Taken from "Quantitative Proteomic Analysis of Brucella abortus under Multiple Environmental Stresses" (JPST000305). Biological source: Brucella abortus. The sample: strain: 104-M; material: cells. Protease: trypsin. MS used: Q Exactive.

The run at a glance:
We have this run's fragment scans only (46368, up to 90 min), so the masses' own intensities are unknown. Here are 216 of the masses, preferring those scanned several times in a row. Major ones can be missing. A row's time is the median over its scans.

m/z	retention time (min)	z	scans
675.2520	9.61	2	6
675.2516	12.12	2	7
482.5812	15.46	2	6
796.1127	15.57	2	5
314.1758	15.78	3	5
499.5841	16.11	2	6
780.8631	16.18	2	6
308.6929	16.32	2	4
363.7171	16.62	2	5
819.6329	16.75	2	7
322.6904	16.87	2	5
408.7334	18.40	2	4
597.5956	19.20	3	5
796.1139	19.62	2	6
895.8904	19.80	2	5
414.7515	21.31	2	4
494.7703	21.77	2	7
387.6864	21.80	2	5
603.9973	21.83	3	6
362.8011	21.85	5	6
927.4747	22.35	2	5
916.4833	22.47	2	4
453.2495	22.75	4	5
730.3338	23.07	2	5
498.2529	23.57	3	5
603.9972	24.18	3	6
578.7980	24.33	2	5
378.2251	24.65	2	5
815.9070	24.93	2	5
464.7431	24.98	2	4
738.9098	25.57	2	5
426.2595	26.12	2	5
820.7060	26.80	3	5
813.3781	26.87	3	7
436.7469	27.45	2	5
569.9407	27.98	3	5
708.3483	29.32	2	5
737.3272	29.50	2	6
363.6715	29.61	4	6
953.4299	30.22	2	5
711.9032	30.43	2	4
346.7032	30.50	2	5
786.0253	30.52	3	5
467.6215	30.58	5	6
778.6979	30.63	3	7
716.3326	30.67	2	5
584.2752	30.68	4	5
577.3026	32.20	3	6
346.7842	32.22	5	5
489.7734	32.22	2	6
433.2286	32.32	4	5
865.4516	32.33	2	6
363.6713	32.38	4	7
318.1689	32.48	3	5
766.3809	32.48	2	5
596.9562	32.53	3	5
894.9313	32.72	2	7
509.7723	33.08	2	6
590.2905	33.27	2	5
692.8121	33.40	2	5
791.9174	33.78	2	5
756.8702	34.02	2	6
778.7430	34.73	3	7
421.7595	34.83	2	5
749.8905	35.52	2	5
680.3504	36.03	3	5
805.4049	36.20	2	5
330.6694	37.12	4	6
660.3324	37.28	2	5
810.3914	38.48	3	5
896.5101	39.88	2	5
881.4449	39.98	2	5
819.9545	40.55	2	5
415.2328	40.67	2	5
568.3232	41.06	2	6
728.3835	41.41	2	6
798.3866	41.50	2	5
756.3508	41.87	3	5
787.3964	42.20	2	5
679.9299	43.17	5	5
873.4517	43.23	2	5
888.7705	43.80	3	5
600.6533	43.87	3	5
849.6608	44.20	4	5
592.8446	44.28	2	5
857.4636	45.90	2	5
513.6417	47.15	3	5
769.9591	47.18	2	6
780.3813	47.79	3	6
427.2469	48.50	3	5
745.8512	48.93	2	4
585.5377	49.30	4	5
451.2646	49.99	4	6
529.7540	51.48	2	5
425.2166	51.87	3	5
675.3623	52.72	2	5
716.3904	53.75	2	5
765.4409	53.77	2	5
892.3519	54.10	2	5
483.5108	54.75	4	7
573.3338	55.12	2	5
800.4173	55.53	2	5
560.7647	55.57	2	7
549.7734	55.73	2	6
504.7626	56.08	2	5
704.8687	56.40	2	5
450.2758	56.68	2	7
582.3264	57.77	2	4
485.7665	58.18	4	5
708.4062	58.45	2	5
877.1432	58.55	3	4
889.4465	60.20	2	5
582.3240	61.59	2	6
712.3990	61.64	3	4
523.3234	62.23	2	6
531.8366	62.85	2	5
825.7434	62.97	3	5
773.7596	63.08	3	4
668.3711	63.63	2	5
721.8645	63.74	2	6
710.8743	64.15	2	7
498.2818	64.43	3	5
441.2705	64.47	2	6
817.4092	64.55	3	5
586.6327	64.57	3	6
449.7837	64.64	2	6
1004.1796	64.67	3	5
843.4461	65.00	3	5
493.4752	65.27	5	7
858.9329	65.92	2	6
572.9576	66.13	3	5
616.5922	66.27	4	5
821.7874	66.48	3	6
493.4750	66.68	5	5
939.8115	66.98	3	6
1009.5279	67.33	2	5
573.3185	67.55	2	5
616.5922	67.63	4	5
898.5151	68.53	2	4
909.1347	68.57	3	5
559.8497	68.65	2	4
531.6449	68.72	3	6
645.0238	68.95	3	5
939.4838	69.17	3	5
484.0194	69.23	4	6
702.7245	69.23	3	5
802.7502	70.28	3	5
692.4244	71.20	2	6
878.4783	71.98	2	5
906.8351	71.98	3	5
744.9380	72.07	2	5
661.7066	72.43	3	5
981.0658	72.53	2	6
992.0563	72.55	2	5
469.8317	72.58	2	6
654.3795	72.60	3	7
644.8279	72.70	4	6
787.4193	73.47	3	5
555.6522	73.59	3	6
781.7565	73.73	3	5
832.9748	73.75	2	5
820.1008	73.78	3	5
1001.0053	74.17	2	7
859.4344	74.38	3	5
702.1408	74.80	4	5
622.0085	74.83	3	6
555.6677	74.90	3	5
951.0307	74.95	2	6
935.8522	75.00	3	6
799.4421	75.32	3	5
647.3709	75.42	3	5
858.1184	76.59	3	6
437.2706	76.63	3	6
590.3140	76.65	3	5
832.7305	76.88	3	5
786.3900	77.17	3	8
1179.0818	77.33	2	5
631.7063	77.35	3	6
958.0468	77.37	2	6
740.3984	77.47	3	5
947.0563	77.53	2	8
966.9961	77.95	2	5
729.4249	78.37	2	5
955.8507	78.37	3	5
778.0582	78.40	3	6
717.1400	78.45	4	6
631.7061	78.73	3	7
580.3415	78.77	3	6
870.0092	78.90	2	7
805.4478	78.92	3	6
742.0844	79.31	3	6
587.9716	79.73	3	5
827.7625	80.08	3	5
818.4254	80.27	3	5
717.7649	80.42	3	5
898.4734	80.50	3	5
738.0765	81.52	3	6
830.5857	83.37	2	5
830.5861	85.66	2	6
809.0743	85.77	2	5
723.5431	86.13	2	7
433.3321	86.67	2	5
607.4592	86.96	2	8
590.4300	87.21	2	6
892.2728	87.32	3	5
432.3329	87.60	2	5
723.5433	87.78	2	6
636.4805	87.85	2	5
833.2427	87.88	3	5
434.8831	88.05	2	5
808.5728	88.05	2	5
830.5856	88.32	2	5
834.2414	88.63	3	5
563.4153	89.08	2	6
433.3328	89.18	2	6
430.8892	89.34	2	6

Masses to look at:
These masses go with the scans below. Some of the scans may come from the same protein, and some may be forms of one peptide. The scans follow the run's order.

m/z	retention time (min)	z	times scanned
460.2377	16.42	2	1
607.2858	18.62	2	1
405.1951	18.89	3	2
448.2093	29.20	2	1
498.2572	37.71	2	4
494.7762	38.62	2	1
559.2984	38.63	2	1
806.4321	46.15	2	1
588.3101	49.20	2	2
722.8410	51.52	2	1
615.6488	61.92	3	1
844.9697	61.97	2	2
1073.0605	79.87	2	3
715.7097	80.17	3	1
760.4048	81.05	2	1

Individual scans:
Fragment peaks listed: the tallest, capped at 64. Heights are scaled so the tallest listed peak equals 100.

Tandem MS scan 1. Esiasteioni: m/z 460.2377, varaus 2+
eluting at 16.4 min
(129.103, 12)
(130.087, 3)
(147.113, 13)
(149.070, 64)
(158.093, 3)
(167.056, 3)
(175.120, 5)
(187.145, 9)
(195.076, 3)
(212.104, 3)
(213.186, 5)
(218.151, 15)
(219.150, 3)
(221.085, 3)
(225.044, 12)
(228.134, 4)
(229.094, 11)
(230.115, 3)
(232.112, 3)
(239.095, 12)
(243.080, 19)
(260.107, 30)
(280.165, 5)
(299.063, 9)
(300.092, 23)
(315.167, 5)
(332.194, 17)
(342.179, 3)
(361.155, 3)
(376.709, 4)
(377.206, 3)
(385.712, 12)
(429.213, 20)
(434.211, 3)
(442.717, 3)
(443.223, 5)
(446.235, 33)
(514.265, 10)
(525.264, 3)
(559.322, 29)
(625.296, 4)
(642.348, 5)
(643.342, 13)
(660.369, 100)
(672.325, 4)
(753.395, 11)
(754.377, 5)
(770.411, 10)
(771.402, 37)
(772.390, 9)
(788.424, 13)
Assignment: MQTLNNAK - secure
Fragment assignments: {"147.11": "y1", "218.15": "y2", "332.19": "y3", "446.24": "y4", "559.32": "y5", "280.17": "y5²⁺", "660.37": "y6", "788.42": "y7", "260.11": "b2", "361.16": "b3", "129.10": "y1-H2O", "130.09": "y1-NH3", "315.17": "y3-NH3", "429.21": "y4-NH3", "643.34": "y6-NH3", "770.41": "y7-H2O", "771.40": "y7-NH3", "385.71": "y7-H2O²⁺", "243.08": "b2-NH3", "232.11": "a2", "212.10": "internal QT-H2O", "228.13": "internal LN", "229.09": "internal NN", "230.12": "internal QT", "342.18": "internal LNN", "443.22": "internal TLNN"}

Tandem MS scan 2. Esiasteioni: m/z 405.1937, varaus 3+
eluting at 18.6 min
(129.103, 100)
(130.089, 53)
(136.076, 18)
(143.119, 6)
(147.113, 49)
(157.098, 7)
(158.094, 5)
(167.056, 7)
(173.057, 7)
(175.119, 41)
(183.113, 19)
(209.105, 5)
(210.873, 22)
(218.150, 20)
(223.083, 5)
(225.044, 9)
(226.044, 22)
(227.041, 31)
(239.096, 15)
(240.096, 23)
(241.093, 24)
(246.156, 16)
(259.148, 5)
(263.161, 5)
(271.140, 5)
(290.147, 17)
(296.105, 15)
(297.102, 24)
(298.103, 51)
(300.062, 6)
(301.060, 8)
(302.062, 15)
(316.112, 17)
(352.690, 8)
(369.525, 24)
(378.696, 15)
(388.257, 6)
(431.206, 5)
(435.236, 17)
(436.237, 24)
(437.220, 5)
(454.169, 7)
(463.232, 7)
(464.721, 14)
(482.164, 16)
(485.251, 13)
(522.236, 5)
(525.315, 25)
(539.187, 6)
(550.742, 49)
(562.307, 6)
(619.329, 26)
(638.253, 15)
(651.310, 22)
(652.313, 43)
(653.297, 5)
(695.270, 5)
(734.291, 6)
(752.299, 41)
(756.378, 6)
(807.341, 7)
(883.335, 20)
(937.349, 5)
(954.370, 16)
Assignment: IGDGDHGVNMAK - secure
Fragment assignments: {"147.11": "y1", "218.15": "y2", "463.23": "y4", "562.31": "y5", "619.33": "y6", "756.38": "y7", "378.70": "y7²⁺", "464.72": "y9²⁺", "522.24": "y10²⁺", "550.74": "y11²⁺", "129.10": "y1-H2O", "143.12": "a2"}

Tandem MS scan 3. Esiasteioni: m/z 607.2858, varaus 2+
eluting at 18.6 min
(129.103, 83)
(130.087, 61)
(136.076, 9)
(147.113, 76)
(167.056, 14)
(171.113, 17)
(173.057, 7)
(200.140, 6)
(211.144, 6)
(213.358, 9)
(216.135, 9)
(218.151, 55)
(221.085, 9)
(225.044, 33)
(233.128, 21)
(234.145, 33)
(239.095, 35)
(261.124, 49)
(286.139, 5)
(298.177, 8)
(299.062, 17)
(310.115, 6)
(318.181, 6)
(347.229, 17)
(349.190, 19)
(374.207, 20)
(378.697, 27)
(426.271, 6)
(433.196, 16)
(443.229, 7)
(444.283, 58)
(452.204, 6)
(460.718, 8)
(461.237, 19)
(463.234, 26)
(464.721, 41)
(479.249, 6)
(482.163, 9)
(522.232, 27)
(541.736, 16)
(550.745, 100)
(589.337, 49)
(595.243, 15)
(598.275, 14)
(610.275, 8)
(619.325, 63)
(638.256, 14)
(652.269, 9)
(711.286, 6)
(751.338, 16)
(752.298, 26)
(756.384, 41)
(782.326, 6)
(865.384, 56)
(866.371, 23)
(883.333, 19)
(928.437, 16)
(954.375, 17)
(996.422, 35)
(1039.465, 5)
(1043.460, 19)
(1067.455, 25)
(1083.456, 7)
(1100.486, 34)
Same neutral mass as scan 2, at another charge and at about the same time. Recurring here: that scan's y2, y4, y6, y7, y7²⁺, y9²⁺, y10²⁺ and y11²⁺.
Assignment: IGDGDHGVNMAK - secure
Fragment assignments: {"147.11": "y1", "218.15": "y2", "349.19": "y3", "463.23": "y4", "619.33": "y6", "756.38": "y7", "378.70": "y7²⁺", "928.44": "y9", "464.72": "y9²⁺", "1043.46": "y10", "522.23": "y10²⁺", "1100.49": "y11", "550.75": "y11²⁺", "171.11": "b2", "286.14": "b3", "595.24": "b6", "652.27": "b7", "751.34": "b8", "865.38": "b9", "433.20": "b9²⁺", "996.42": "b10", "1067.46": "b11", "129.10": "y1-H2O", "130.09": "y1-NH3", "200.14": "y2-H2O", "1083.46": "y11-NH3", "541.74": "y11-H2O²⁺", "1039.47": "a11", "598.28": "precursor-H2O²⁺", "173.06": "internal GD", "310.12": "internal GDH"}

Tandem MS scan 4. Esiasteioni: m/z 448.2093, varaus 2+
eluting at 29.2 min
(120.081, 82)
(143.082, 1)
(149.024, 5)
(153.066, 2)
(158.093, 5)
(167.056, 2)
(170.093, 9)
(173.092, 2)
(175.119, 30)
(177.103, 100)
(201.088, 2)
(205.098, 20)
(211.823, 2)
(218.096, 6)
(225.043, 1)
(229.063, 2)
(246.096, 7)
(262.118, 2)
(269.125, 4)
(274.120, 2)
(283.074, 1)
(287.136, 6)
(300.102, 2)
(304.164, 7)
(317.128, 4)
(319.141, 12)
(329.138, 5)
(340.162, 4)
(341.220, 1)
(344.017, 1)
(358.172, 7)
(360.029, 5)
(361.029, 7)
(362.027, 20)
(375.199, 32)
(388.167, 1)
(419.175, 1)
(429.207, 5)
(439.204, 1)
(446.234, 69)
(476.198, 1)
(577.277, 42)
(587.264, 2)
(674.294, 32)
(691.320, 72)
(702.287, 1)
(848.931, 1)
Assignment: GFNMAAER - secure
Fragment assignments: {"175.12": "y1", "304.16": "y2", "375.20": "y3", "446.23": "y4", "577.28": "y5", "691.32": "y6", "205.10": "b2", "319.14": "b3", "158.09": "y1-NH3", "287.14": "y2-NH3", "358.17": "y3-NH3", "429.21": "y4-NH3", "674.29": "y6-NH3", "177.10": "a2", "439.20": "precursor-H2O²⁺", "143.08": "internal AA", "173.09": "internal AE-CO", "201.09": "internal AE", "262.12": "internal FN", "274.12": "internal MAA", "317.13": "internal NMA", "388.17": "internal NMAA", "120.08": "Imm-F"}

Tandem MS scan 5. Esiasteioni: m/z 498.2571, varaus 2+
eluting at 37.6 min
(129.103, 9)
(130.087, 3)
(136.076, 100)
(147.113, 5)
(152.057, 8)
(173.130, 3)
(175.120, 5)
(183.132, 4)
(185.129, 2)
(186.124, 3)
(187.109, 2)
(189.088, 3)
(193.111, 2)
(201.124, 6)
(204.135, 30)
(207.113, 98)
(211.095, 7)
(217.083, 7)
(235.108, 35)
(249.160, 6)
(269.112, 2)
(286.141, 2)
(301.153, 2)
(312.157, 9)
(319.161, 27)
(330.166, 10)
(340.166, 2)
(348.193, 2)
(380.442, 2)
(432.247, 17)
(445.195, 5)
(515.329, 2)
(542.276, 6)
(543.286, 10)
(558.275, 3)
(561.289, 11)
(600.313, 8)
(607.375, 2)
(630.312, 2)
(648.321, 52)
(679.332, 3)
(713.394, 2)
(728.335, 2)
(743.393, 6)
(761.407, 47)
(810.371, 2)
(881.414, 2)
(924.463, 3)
Assignment: AYLSEIDGK - secure
Fragment assignments: {"147.11": "y1", "204.14": "y2", "319.16": "y3", "432.25": "y4", "561.29": "y5", "648.32": "y6", "761.41": "y7", "924.46": "y8", "235.11": "b2", "348.19": "b3", "129.10": "y1-H2O", "130.09": "y1-NH3", "186.12": "y2-H2O", "187.11": "y2-NH3", "301.15": "y3-H2O", "630.31": "y6-H2O", "743.39": "y7-H2O", "207.11": "a2", "173.13": "internal LS-CO", "189.09": "internal SE-CO", "201.12": "internal LS", "217.08": "internal SE", "286.14": "internal IDG", "312.16": "internal LSE-H2O", "330.17": "internal LSE", "445.20": "internal SEID", "136.08": "Imm-Y"}

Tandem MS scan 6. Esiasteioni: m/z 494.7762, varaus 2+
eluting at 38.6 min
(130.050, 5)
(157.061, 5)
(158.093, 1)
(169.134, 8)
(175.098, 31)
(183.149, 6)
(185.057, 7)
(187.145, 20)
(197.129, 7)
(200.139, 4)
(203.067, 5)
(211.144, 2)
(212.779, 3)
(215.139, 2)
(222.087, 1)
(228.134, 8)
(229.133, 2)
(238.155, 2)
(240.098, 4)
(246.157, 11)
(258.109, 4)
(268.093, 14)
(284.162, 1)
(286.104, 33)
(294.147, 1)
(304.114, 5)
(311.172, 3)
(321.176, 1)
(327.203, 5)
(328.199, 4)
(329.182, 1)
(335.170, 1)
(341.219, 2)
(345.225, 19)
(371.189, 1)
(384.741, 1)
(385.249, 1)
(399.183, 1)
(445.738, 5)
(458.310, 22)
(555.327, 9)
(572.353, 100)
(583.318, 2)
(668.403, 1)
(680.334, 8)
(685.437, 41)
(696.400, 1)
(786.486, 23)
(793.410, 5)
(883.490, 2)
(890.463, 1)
Assignment: DSTINLVAR - secure
Fragment assignments: {"246.16": "y2", "345.23": "y3", "458.31": "y4", "572.35": "y5", "685.44": "y6", "786.49": "y7", "203.07": "b2", "304.11": "b3", "158.09": "y1-NH3", "229.13": "y2-NH3", "328.20": "y3-NH3", "555.33": "y5-NH3", "384.74": "y7-H2O²⁺", "185.06": "b2-H2O", "286.10": "b3-H2O", "187.15": "internal TI-CO", "197.13": "internal TI-H2O", "200.14": "internal IN-CO", "215.14": "internal TI", "228.13": "internal IN", "311.17": "internal TIN-H2O", "327.20": "internal NLV", "329.18": "internal TIN", "341.22": "internal INL"}

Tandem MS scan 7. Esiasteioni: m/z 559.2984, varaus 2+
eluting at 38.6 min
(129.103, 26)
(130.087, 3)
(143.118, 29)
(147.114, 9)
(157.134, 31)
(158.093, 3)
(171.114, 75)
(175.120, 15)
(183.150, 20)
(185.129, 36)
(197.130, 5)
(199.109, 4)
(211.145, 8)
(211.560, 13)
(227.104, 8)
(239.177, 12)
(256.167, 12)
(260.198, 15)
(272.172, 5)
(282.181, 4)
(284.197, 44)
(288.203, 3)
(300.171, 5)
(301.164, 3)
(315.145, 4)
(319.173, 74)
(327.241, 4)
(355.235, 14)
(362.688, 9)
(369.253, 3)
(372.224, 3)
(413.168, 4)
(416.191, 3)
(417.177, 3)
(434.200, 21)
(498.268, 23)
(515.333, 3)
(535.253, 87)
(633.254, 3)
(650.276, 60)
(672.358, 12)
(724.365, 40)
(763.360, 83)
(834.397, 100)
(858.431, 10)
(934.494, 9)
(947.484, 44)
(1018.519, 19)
Assignment: no confident match

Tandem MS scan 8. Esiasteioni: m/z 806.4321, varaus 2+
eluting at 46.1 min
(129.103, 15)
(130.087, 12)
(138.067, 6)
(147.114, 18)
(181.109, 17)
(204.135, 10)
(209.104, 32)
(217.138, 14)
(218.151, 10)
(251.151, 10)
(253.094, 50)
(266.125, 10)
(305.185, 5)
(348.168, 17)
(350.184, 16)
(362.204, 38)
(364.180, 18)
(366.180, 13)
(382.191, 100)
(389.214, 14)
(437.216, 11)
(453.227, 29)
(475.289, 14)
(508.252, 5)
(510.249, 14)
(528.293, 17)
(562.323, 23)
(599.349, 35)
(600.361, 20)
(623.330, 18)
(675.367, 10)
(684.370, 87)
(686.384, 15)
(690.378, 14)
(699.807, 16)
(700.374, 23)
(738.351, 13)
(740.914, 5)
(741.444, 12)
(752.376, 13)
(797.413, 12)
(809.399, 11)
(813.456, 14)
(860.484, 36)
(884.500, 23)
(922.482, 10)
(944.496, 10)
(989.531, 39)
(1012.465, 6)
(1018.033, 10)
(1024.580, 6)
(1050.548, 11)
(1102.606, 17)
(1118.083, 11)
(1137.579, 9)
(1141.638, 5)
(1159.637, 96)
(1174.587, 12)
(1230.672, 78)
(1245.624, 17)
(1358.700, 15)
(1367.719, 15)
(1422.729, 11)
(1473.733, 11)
Assignment: MLHAGLEGIQSIGSAK - secure
Fragment assignments: {"147.11": "y1", "218.15": "y2", "305.19": "y3", "362.20": "y4", "475.29": "y5", "562.32": "y6", "690.38": "y7", "860.48": "y9", "989.53": "y10", "1102.61": "y11", "1159.64": "y12", "1230.67": "y13", "1367.72": "y14", "684.37": "y14²⁺", "740.91": "y15²⁺", "382.19": "b3", "453.23": "b4", "510.25": "b5", "623.33": "b6", "752.38": "b7", "809.40": "b8", "922.48": "b9", "1050.55": "b10", "1137.58": "b11", "129.10": "y1-H2O", "130.09": "y1-NH3", "1141.64": "y12-H2O", "675.37": "y14-H2O²⁺", "364.18": "b3-H2O", "217.14": "a2", "181.11": "internal HA-CO", "209.10": "internal HA", "251.15": "internal LH", "266.13": "internal HAG"}

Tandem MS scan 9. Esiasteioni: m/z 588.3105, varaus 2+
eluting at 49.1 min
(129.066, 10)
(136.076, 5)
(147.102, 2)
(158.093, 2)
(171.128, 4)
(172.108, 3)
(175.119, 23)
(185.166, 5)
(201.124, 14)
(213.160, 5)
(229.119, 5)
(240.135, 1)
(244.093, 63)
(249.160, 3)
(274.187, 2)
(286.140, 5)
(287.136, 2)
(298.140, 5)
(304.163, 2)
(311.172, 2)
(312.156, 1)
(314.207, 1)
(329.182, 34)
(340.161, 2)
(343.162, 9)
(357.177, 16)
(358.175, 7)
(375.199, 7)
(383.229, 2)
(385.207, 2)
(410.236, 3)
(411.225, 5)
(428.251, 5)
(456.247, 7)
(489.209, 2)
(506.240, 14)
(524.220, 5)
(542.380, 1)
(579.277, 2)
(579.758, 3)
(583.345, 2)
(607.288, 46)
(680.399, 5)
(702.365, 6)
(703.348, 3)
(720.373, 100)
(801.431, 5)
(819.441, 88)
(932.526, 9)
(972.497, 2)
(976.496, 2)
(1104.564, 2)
Assignment: AGDIVLTMAER - secure
Fragment assignments: {"175.12": "y1", "304.16": "y2", "375.20": "y3", "506.24": "y4", "607.29": "y5", "720.37": "y6", "819.44": "y7", "932.53": "y8", "129.07": "b2", "244.09": "b3", "357.18": "b4", "456.25": "b5", "158.09": "y1-NH3", "287.14": "y2-NH3", "358.18": "y3-NH3", "489.21": "y4-NH3", "702.37": "y6-H2O", "703.35": "y6-NH3", "329.18": "a4", "428.25": "a5", "185.17": "internal IV-CO", "201.12": "internal DI-CO", "213.16": "internal IV", "229.12": "internal DI", "286.14": "internal GDI", "314.21": "internal VLT", "385.21": "internal GDIV"}

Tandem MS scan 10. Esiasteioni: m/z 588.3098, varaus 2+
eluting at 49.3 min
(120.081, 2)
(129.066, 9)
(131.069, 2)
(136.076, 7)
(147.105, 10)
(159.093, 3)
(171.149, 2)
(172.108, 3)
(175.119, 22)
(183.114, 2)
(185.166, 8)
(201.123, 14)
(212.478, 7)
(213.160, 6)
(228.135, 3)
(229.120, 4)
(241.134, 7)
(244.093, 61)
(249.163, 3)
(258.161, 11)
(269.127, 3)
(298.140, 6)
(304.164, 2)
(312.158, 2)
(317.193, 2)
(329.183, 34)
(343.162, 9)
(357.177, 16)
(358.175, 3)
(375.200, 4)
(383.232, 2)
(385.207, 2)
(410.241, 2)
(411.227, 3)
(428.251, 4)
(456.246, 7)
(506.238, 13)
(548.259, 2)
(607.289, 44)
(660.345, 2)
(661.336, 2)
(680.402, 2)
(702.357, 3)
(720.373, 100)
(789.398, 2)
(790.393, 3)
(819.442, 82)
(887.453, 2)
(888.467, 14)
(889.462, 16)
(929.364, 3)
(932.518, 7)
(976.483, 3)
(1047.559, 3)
The same precursor as scan 9 and at about the same time. The peaks in common include scan 9's y1, y2, y3, y4, y5, y6, y7 and y8.
Assignment: AGDIVLTMAER - secure
Fragment assignments: {"175.12": "y1", "304.16": "y2", "375.20": "y3", "506.24": "y4", "607.29": "y5", "720.37": "y6", "819.44": "y7", "932.52": "y8", "1047.56": "y9", "129.07": "b2", "244.09": "b3", "357.18": "b4", "456.25": "b5", "358.18": "y3-NH3", "702.36": "y6-H2O", "329.18": "a4", "428.25": "a5", "185.17": "internal IV-CO", "201.12": "internal DI-CO", "213.16": "internal IV", "229.12": "internal DI", "385.21": "internal GDIV"}

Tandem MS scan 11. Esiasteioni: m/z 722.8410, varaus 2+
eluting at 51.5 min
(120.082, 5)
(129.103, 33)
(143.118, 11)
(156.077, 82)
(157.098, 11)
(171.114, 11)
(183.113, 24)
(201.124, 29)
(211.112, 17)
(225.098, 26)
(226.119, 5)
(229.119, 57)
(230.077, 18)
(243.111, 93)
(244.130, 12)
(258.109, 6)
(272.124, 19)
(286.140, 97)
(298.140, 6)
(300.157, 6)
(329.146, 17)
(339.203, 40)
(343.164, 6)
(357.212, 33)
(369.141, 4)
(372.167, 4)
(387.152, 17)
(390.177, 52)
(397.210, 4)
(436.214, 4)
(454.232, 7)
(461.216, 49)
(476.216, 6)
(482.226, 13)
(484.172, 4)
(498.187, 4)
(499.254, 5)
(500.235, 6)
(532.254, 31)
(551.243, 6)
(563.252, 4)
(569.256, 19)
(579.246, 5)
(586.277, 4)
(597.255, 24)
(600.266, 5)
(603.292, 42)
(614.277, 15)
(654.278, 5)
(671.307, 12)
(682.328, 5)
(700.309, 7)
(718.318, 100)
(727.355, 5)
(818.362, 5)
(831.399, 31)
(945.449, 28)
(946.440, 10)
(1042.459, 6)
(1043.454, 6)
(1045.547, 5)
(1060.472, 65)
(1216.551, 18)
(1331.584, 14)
Assignment: IDGVDNIDAAAFSH - secure
Fragment assignments: {"156.08": "y1", "243.11": "y2", "390.18": "y3", "461.22": "y4", "532.25": "y5", "603.29": "y6", "718.32": "y7", "831.40": "y8", "945.45": "y9", "1060.47": "y10", "1216.55": "y12", "1331.58": "y13", "229.12": "b2", "286.14": "b3", "500.24": "b5", "614.28": "b6", "727.36": "b7", "225.10": "y2-H2O", "372.17": "y3-H2O", "700.31": "y7-H2O", "1042.46": "y10-H2O", "1043.45": "y10-NH3", "600.27": "y12-NH3²⁺", "211.11": "b2-H2O", "482.23": "b5-H2O", "597.26": "b6-NH3", "201.12": "a2", "129.10": "internal GV-CO", "157.10": "internal GV", "230.08": "internal DN", "258.11": "internal DAA", "272.12": "internal DGV", "300.16": "internal IDA", "329.15": "internal VDN", "343.16": "internal DNI", "387.15": "internal DGVD", "120.08": "Imm-F"}

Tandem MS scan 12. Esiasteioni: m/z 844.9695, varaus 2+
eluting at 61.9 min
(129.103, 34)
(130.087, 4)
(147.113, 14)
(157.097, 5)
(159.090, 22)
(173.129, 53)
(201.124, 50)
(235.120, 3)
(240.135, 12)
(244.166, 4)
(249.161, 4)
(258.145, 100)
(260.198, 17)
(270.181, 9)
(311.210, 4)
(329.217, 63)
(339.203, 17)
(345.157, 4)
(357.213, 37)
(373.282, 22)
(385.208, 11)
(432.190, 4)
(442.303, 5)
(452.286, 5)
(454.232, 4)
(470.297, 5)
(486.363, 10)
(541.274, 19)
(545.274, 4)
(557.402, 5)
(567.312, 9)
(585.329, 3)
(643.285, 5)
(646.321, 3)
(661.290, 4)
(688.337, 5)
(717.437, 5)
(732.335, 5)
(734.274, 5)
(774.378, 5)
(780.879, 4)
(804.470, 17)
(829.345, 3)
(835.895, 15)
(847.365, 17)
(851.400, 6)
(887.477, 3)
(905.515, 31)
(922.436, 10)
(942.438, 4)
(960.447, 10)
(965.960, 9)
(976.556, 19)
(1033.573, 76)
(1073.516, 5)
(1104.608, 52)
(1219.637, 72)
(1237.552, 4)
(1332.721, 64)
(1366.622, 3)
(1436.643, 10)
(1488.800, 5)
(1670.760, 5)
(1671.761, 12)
Assignment: SLGVLDAGATSC[Carbamidomethyl]AIILK - secure
Fragment assignments: {"147.11": "y1", "260.20": "y2", "373.28": "y3", "486.36": "y4", "557.40": "y5", "717.44": "y6", "804.47": "y7", "905.52": "y8", "976.56": "y9", "1033.57": "y10", "1104.61": "y11", "1219.64": "y12", "1332.72": "y13", "1488.80": "y15", "201.12": "b2", "258.15": "b3", "357.21": "b4", "470.30": "b5", "585.33": "b6", "129.10": "y1-H2O", "130.09": "y1-NH3", "240.14": "b3-H2O", "339.20": "b4-H2O", "452.29": "b5-H2O", "567.31": "b6-H2O", "173.13": "a2", "329.22": "a4", "442.30": "a5", "157.10": "internal GV", "270.18": "internal LGV", "345.16": "internal C[Carbamidomethyl]AI", "385.21": "internal GVLD", "432.19": "internal SC[Carbamidomethyl]AI"}

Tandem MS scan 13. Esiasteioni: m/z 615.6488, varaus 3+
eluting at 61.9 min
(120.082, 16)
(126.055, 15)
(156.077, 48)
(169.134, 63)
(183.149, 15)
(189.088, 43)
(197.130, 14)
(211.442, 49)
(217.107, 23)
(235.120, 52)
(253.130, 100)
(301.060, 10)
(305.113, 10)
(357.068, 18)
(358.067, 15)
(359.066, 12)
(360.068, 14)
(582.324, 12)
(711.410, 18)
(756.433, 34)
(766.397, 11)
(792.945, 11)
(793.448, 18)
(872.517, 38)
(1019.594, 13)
Assignment: no reliable match

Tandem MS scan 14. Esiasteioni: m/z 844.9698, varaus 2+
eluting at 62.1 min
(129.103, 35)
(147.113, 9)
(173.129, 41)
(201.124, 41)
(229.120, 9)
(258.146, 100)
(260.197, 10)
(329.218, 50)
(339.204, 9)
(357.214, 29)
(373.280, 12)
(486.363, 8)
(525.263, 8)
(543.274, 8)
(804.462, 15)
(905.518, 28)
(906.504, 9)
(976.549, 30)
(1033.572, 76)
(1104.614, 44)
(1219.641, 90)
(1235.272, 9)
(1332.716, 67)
The same precursor as scan 12 and at about the same time. Recurring here: scan 12's y4, y7, y8, y9, y10, y11, y12 and y13.
Assignment: SLGVLDAGATSC[Carbamidomethyl]AIILK - secure
Fragment assignments: {"147.11": "y1", "260.20": "y2", "373.28": "y3", "486.36": "y4", "804.46": "y7", "905.52": "y8", "976.55": "y9", "1033.57": "y10", "1104.61": "y11", "1219.64": "y12", "1332.72": "y13", "201.12": "b2", "258.15": "b3", "357.21": "b4", "129.10": "y1-H2O", "339.20": "b4-H2O", "173.13": "a2", "329.22": "a4", "229.12": "internal LD"}

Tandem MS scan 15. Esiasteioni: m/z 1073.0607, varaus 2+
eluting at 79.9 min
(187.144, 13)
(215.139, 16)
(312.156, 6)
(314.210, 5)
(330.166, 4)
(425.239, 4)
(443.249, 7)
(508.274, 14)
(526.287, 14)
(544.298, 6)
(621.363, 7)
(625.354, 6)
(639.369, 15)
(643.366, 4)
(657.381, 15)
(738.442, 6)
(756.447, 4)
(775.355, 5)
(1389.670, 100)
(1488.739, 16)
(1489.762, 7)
Assignment: TLLDTLVPAVEAFDEANAAGK - probable
Fragment assignments: {"775.36": "y8", "1389.67": "y14", "1488.74": "y15", "215.14": "b2", "443.25": "b4", "544.30": "b5", "657.38": "b6", "756.45": "b7", "425.24": "b4-H2O", "526.29": "b5-H2O", "639.37": "b6-H2O", "738.44": "b7-H2O", "187.14": "a2", "312.16": "internal LDT-H2O", "330.17": "internal LDT"}

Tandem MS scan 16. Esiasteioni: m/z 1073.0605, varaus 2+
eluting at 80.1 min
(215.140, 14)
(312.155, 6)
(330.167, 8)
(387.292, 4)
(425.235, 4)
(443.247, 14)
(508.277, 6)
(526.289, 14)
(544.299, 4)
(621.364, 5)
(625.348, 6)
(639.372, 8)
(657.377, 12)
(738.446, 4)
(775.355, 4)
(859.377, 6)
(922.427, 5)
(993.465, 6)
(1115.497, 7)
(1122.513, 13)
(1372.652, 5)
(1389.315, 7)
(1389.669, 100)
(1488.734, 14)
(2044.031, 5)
The same precursor as scan 15 and at about the same time. Shared peaks include scan 15's b2, b4, b5, b6, y8, y14 and y15.
Assignment: TLLDTLVPAVEAFDEANAAGK - probable
Fragment assignments: {"775.36": "y8", "922.43": "y9", "993.47": "y10", "1122.51": "y11", "1389.67": "y14", "1488.73": "y15", "2044.03": "y20", "215.14": "b2", "443.25": "b4", "544.30": "b5", "657.38": "b6", "1372.65": "y14-NH3", "425.24": "b4-H2O", "526.29": "b5-H2O", "639.37": "b6-H2O", "738.45": "b7-H2O", "312.16": "internal LDT-H2O", "330.17": "internal LDT"}

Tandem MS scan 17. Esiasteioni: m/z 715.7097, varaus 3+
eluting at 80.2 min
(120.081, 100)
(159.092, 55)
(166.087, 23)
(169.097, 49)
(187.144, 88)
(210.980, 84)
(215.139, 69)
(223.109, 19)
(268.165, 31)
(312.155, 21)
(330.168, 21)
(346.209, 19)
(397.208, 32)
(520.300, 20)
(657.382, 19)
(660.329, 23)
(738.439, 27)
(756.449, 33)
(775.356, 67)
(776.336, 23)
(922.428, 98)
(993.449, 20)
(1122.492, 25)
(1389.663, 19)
The same neutral mass as scan 15, at another charge and at about the same time. The peaks in common include that scan's b2, b6, b7, y8 and y14.
Assignment: TLLDTLVPAVEAFDEANAAGK - probable
Fragment assignments: {"346.21": "y4", "660.33": "y7", "775.36": "y8", "922.43": "y9", "993.45": "y10", "1122.49": "y11", "1389.66": "y14", "215.14": "b2", "657.38": "b6", "756.45": "b7", "738.44": "b7-H2O", "187.14": "a2", "169.10": "internal PA", "268.17": "internal VPA", "312.16": "internal LDT-H2O", "330.17": "internal LDT", "397.21": "internal PAVE", "120.08": "Imm-F"}

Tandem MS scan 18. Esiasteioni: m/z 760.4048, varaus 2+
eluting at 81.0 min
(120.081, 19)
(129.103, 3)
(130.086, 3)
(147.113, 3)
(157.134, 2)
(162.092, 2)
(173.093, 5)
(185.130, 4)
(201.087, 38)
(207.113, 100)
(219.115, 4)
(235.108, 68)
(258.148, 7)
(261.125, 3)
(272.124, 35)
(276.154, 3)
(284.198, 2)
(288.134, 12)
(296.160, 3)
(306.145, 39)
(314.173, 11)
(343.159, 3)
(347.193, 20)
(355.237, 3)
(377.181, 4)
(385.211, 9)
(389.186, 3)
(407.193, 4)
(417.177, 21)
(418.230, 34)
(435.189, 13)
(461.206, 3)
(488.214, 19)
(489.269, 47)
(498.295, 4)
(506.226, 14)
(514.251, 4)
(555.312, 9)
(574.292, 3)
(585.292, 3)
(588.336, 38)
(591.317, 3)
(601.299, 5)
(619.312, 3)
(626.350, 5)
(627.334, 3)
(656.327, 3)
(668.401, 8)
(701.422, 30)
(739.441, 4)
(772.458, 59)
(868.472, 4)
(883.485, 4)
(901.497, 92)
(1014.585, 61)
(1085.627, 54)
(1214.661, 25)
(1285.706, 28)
Assignment: SFAEALEALVAAAEK - secure
Fragment assignments: {"147.11": "y1", "276.15": "y2", "347.19": "y3", "418.23": "y4", "489.27": "y5", "588.34": "y6", "701.42": "y7", "772.46": "y8", "901.50": "y9", "1014.59": "y10", "1085.63": "y11", "1214.66": "y12", "1285.71": "y13", "235.11": "b2", "306.15": "b3", "435.19": "b4", "506.23": "b5", "619.31": "b6", "129.10": "y1-H2O", "130.09": "y1-NH3", "258.15": "y2-H2O", "883.49": "y9-H2O", "288.13": "b3-H2O", "417.18": "b4-H2O", "488.21": "b5-H2O", "601.30": "b6-H2O", "207.11": "a2", "407.19": "a4", "591.32": "a6", "157.13": "internal AL-CO", "173.09": "internal AE-CO", "185.13": "internal AL", "201.09": "internal AE", "219.12": "internal FA", "272.12": "internal AEA", "284.20": "internal ALV", "296.16": "internal EAL-H2O", "314.17": "internal EAL", "343.16": "internal AAAE", "355.24": "internal ALVA", "385.21": "internal AEAL", "120.08": "Imm-F"}

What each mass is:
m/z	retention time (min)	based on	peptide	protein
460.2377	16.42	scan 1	MQTLNNAK	DhaL domain-containing protein (Q57BP8)
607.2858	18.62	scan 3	IGDGDHGVNMAK	DhaL domain-containing protein (Q57BP8)
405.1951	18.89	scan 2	IGDGDHGVNMAK	DhaL domain-containing protein (Q57BP8)
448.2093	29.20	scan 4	GFNMAAER	DhaL domain-containing protein (Q57BP8)
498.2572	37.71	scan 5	AYLSEIDGK	DhaL domain-containing protein (Q57BP8)
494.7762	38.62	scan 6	DSTINLVAR	DhaL domain-containing protein (Q57BP8)
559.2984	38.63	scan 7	unassigned	-
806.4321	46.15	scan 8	MLHAGLEGIQSIGSAK	DhaL domain-containing protein (Q57BP8)
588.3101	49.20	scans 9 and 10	AGDIVLTMAER	DhaL domain-containing protein (Q57BP8)
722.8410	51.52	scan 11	IDGVDNIDAAAFSH	DhaL domain-containing protein (Q57BP8)
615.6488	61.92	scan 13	unassigned	-
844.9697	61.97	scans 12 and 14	SLGVLDAGATSC[Carbamidomethyl]AIILK	DhaL domain-containing protein (Q57BP8)
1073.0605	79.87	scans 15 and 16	TLLDTLVPAVEAFDEANAAGK	DhaL domain-containing protein (Q57BP8)
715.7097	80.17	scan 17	TLLDTLVPAVEAFDEANAAGK	DhaL domain-containing protein (Q57BP8)
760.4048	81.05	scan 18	SFAEALEALVAAAEK	DhaL domain-containing protein (Q57BP8)

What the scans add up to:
- Scans 1, 2, 3, 4, 5, 6, 8, 9, 10, 11, 12, 14, 15, 16, 17 and 18: 11 peptides of DhaL domain-containing protein (BruAb1_1615, Q57BP8). These scans cover residues 1-19, 25-53, 95-124, 129-164, 167-175 and 186-202 of its 213 residues.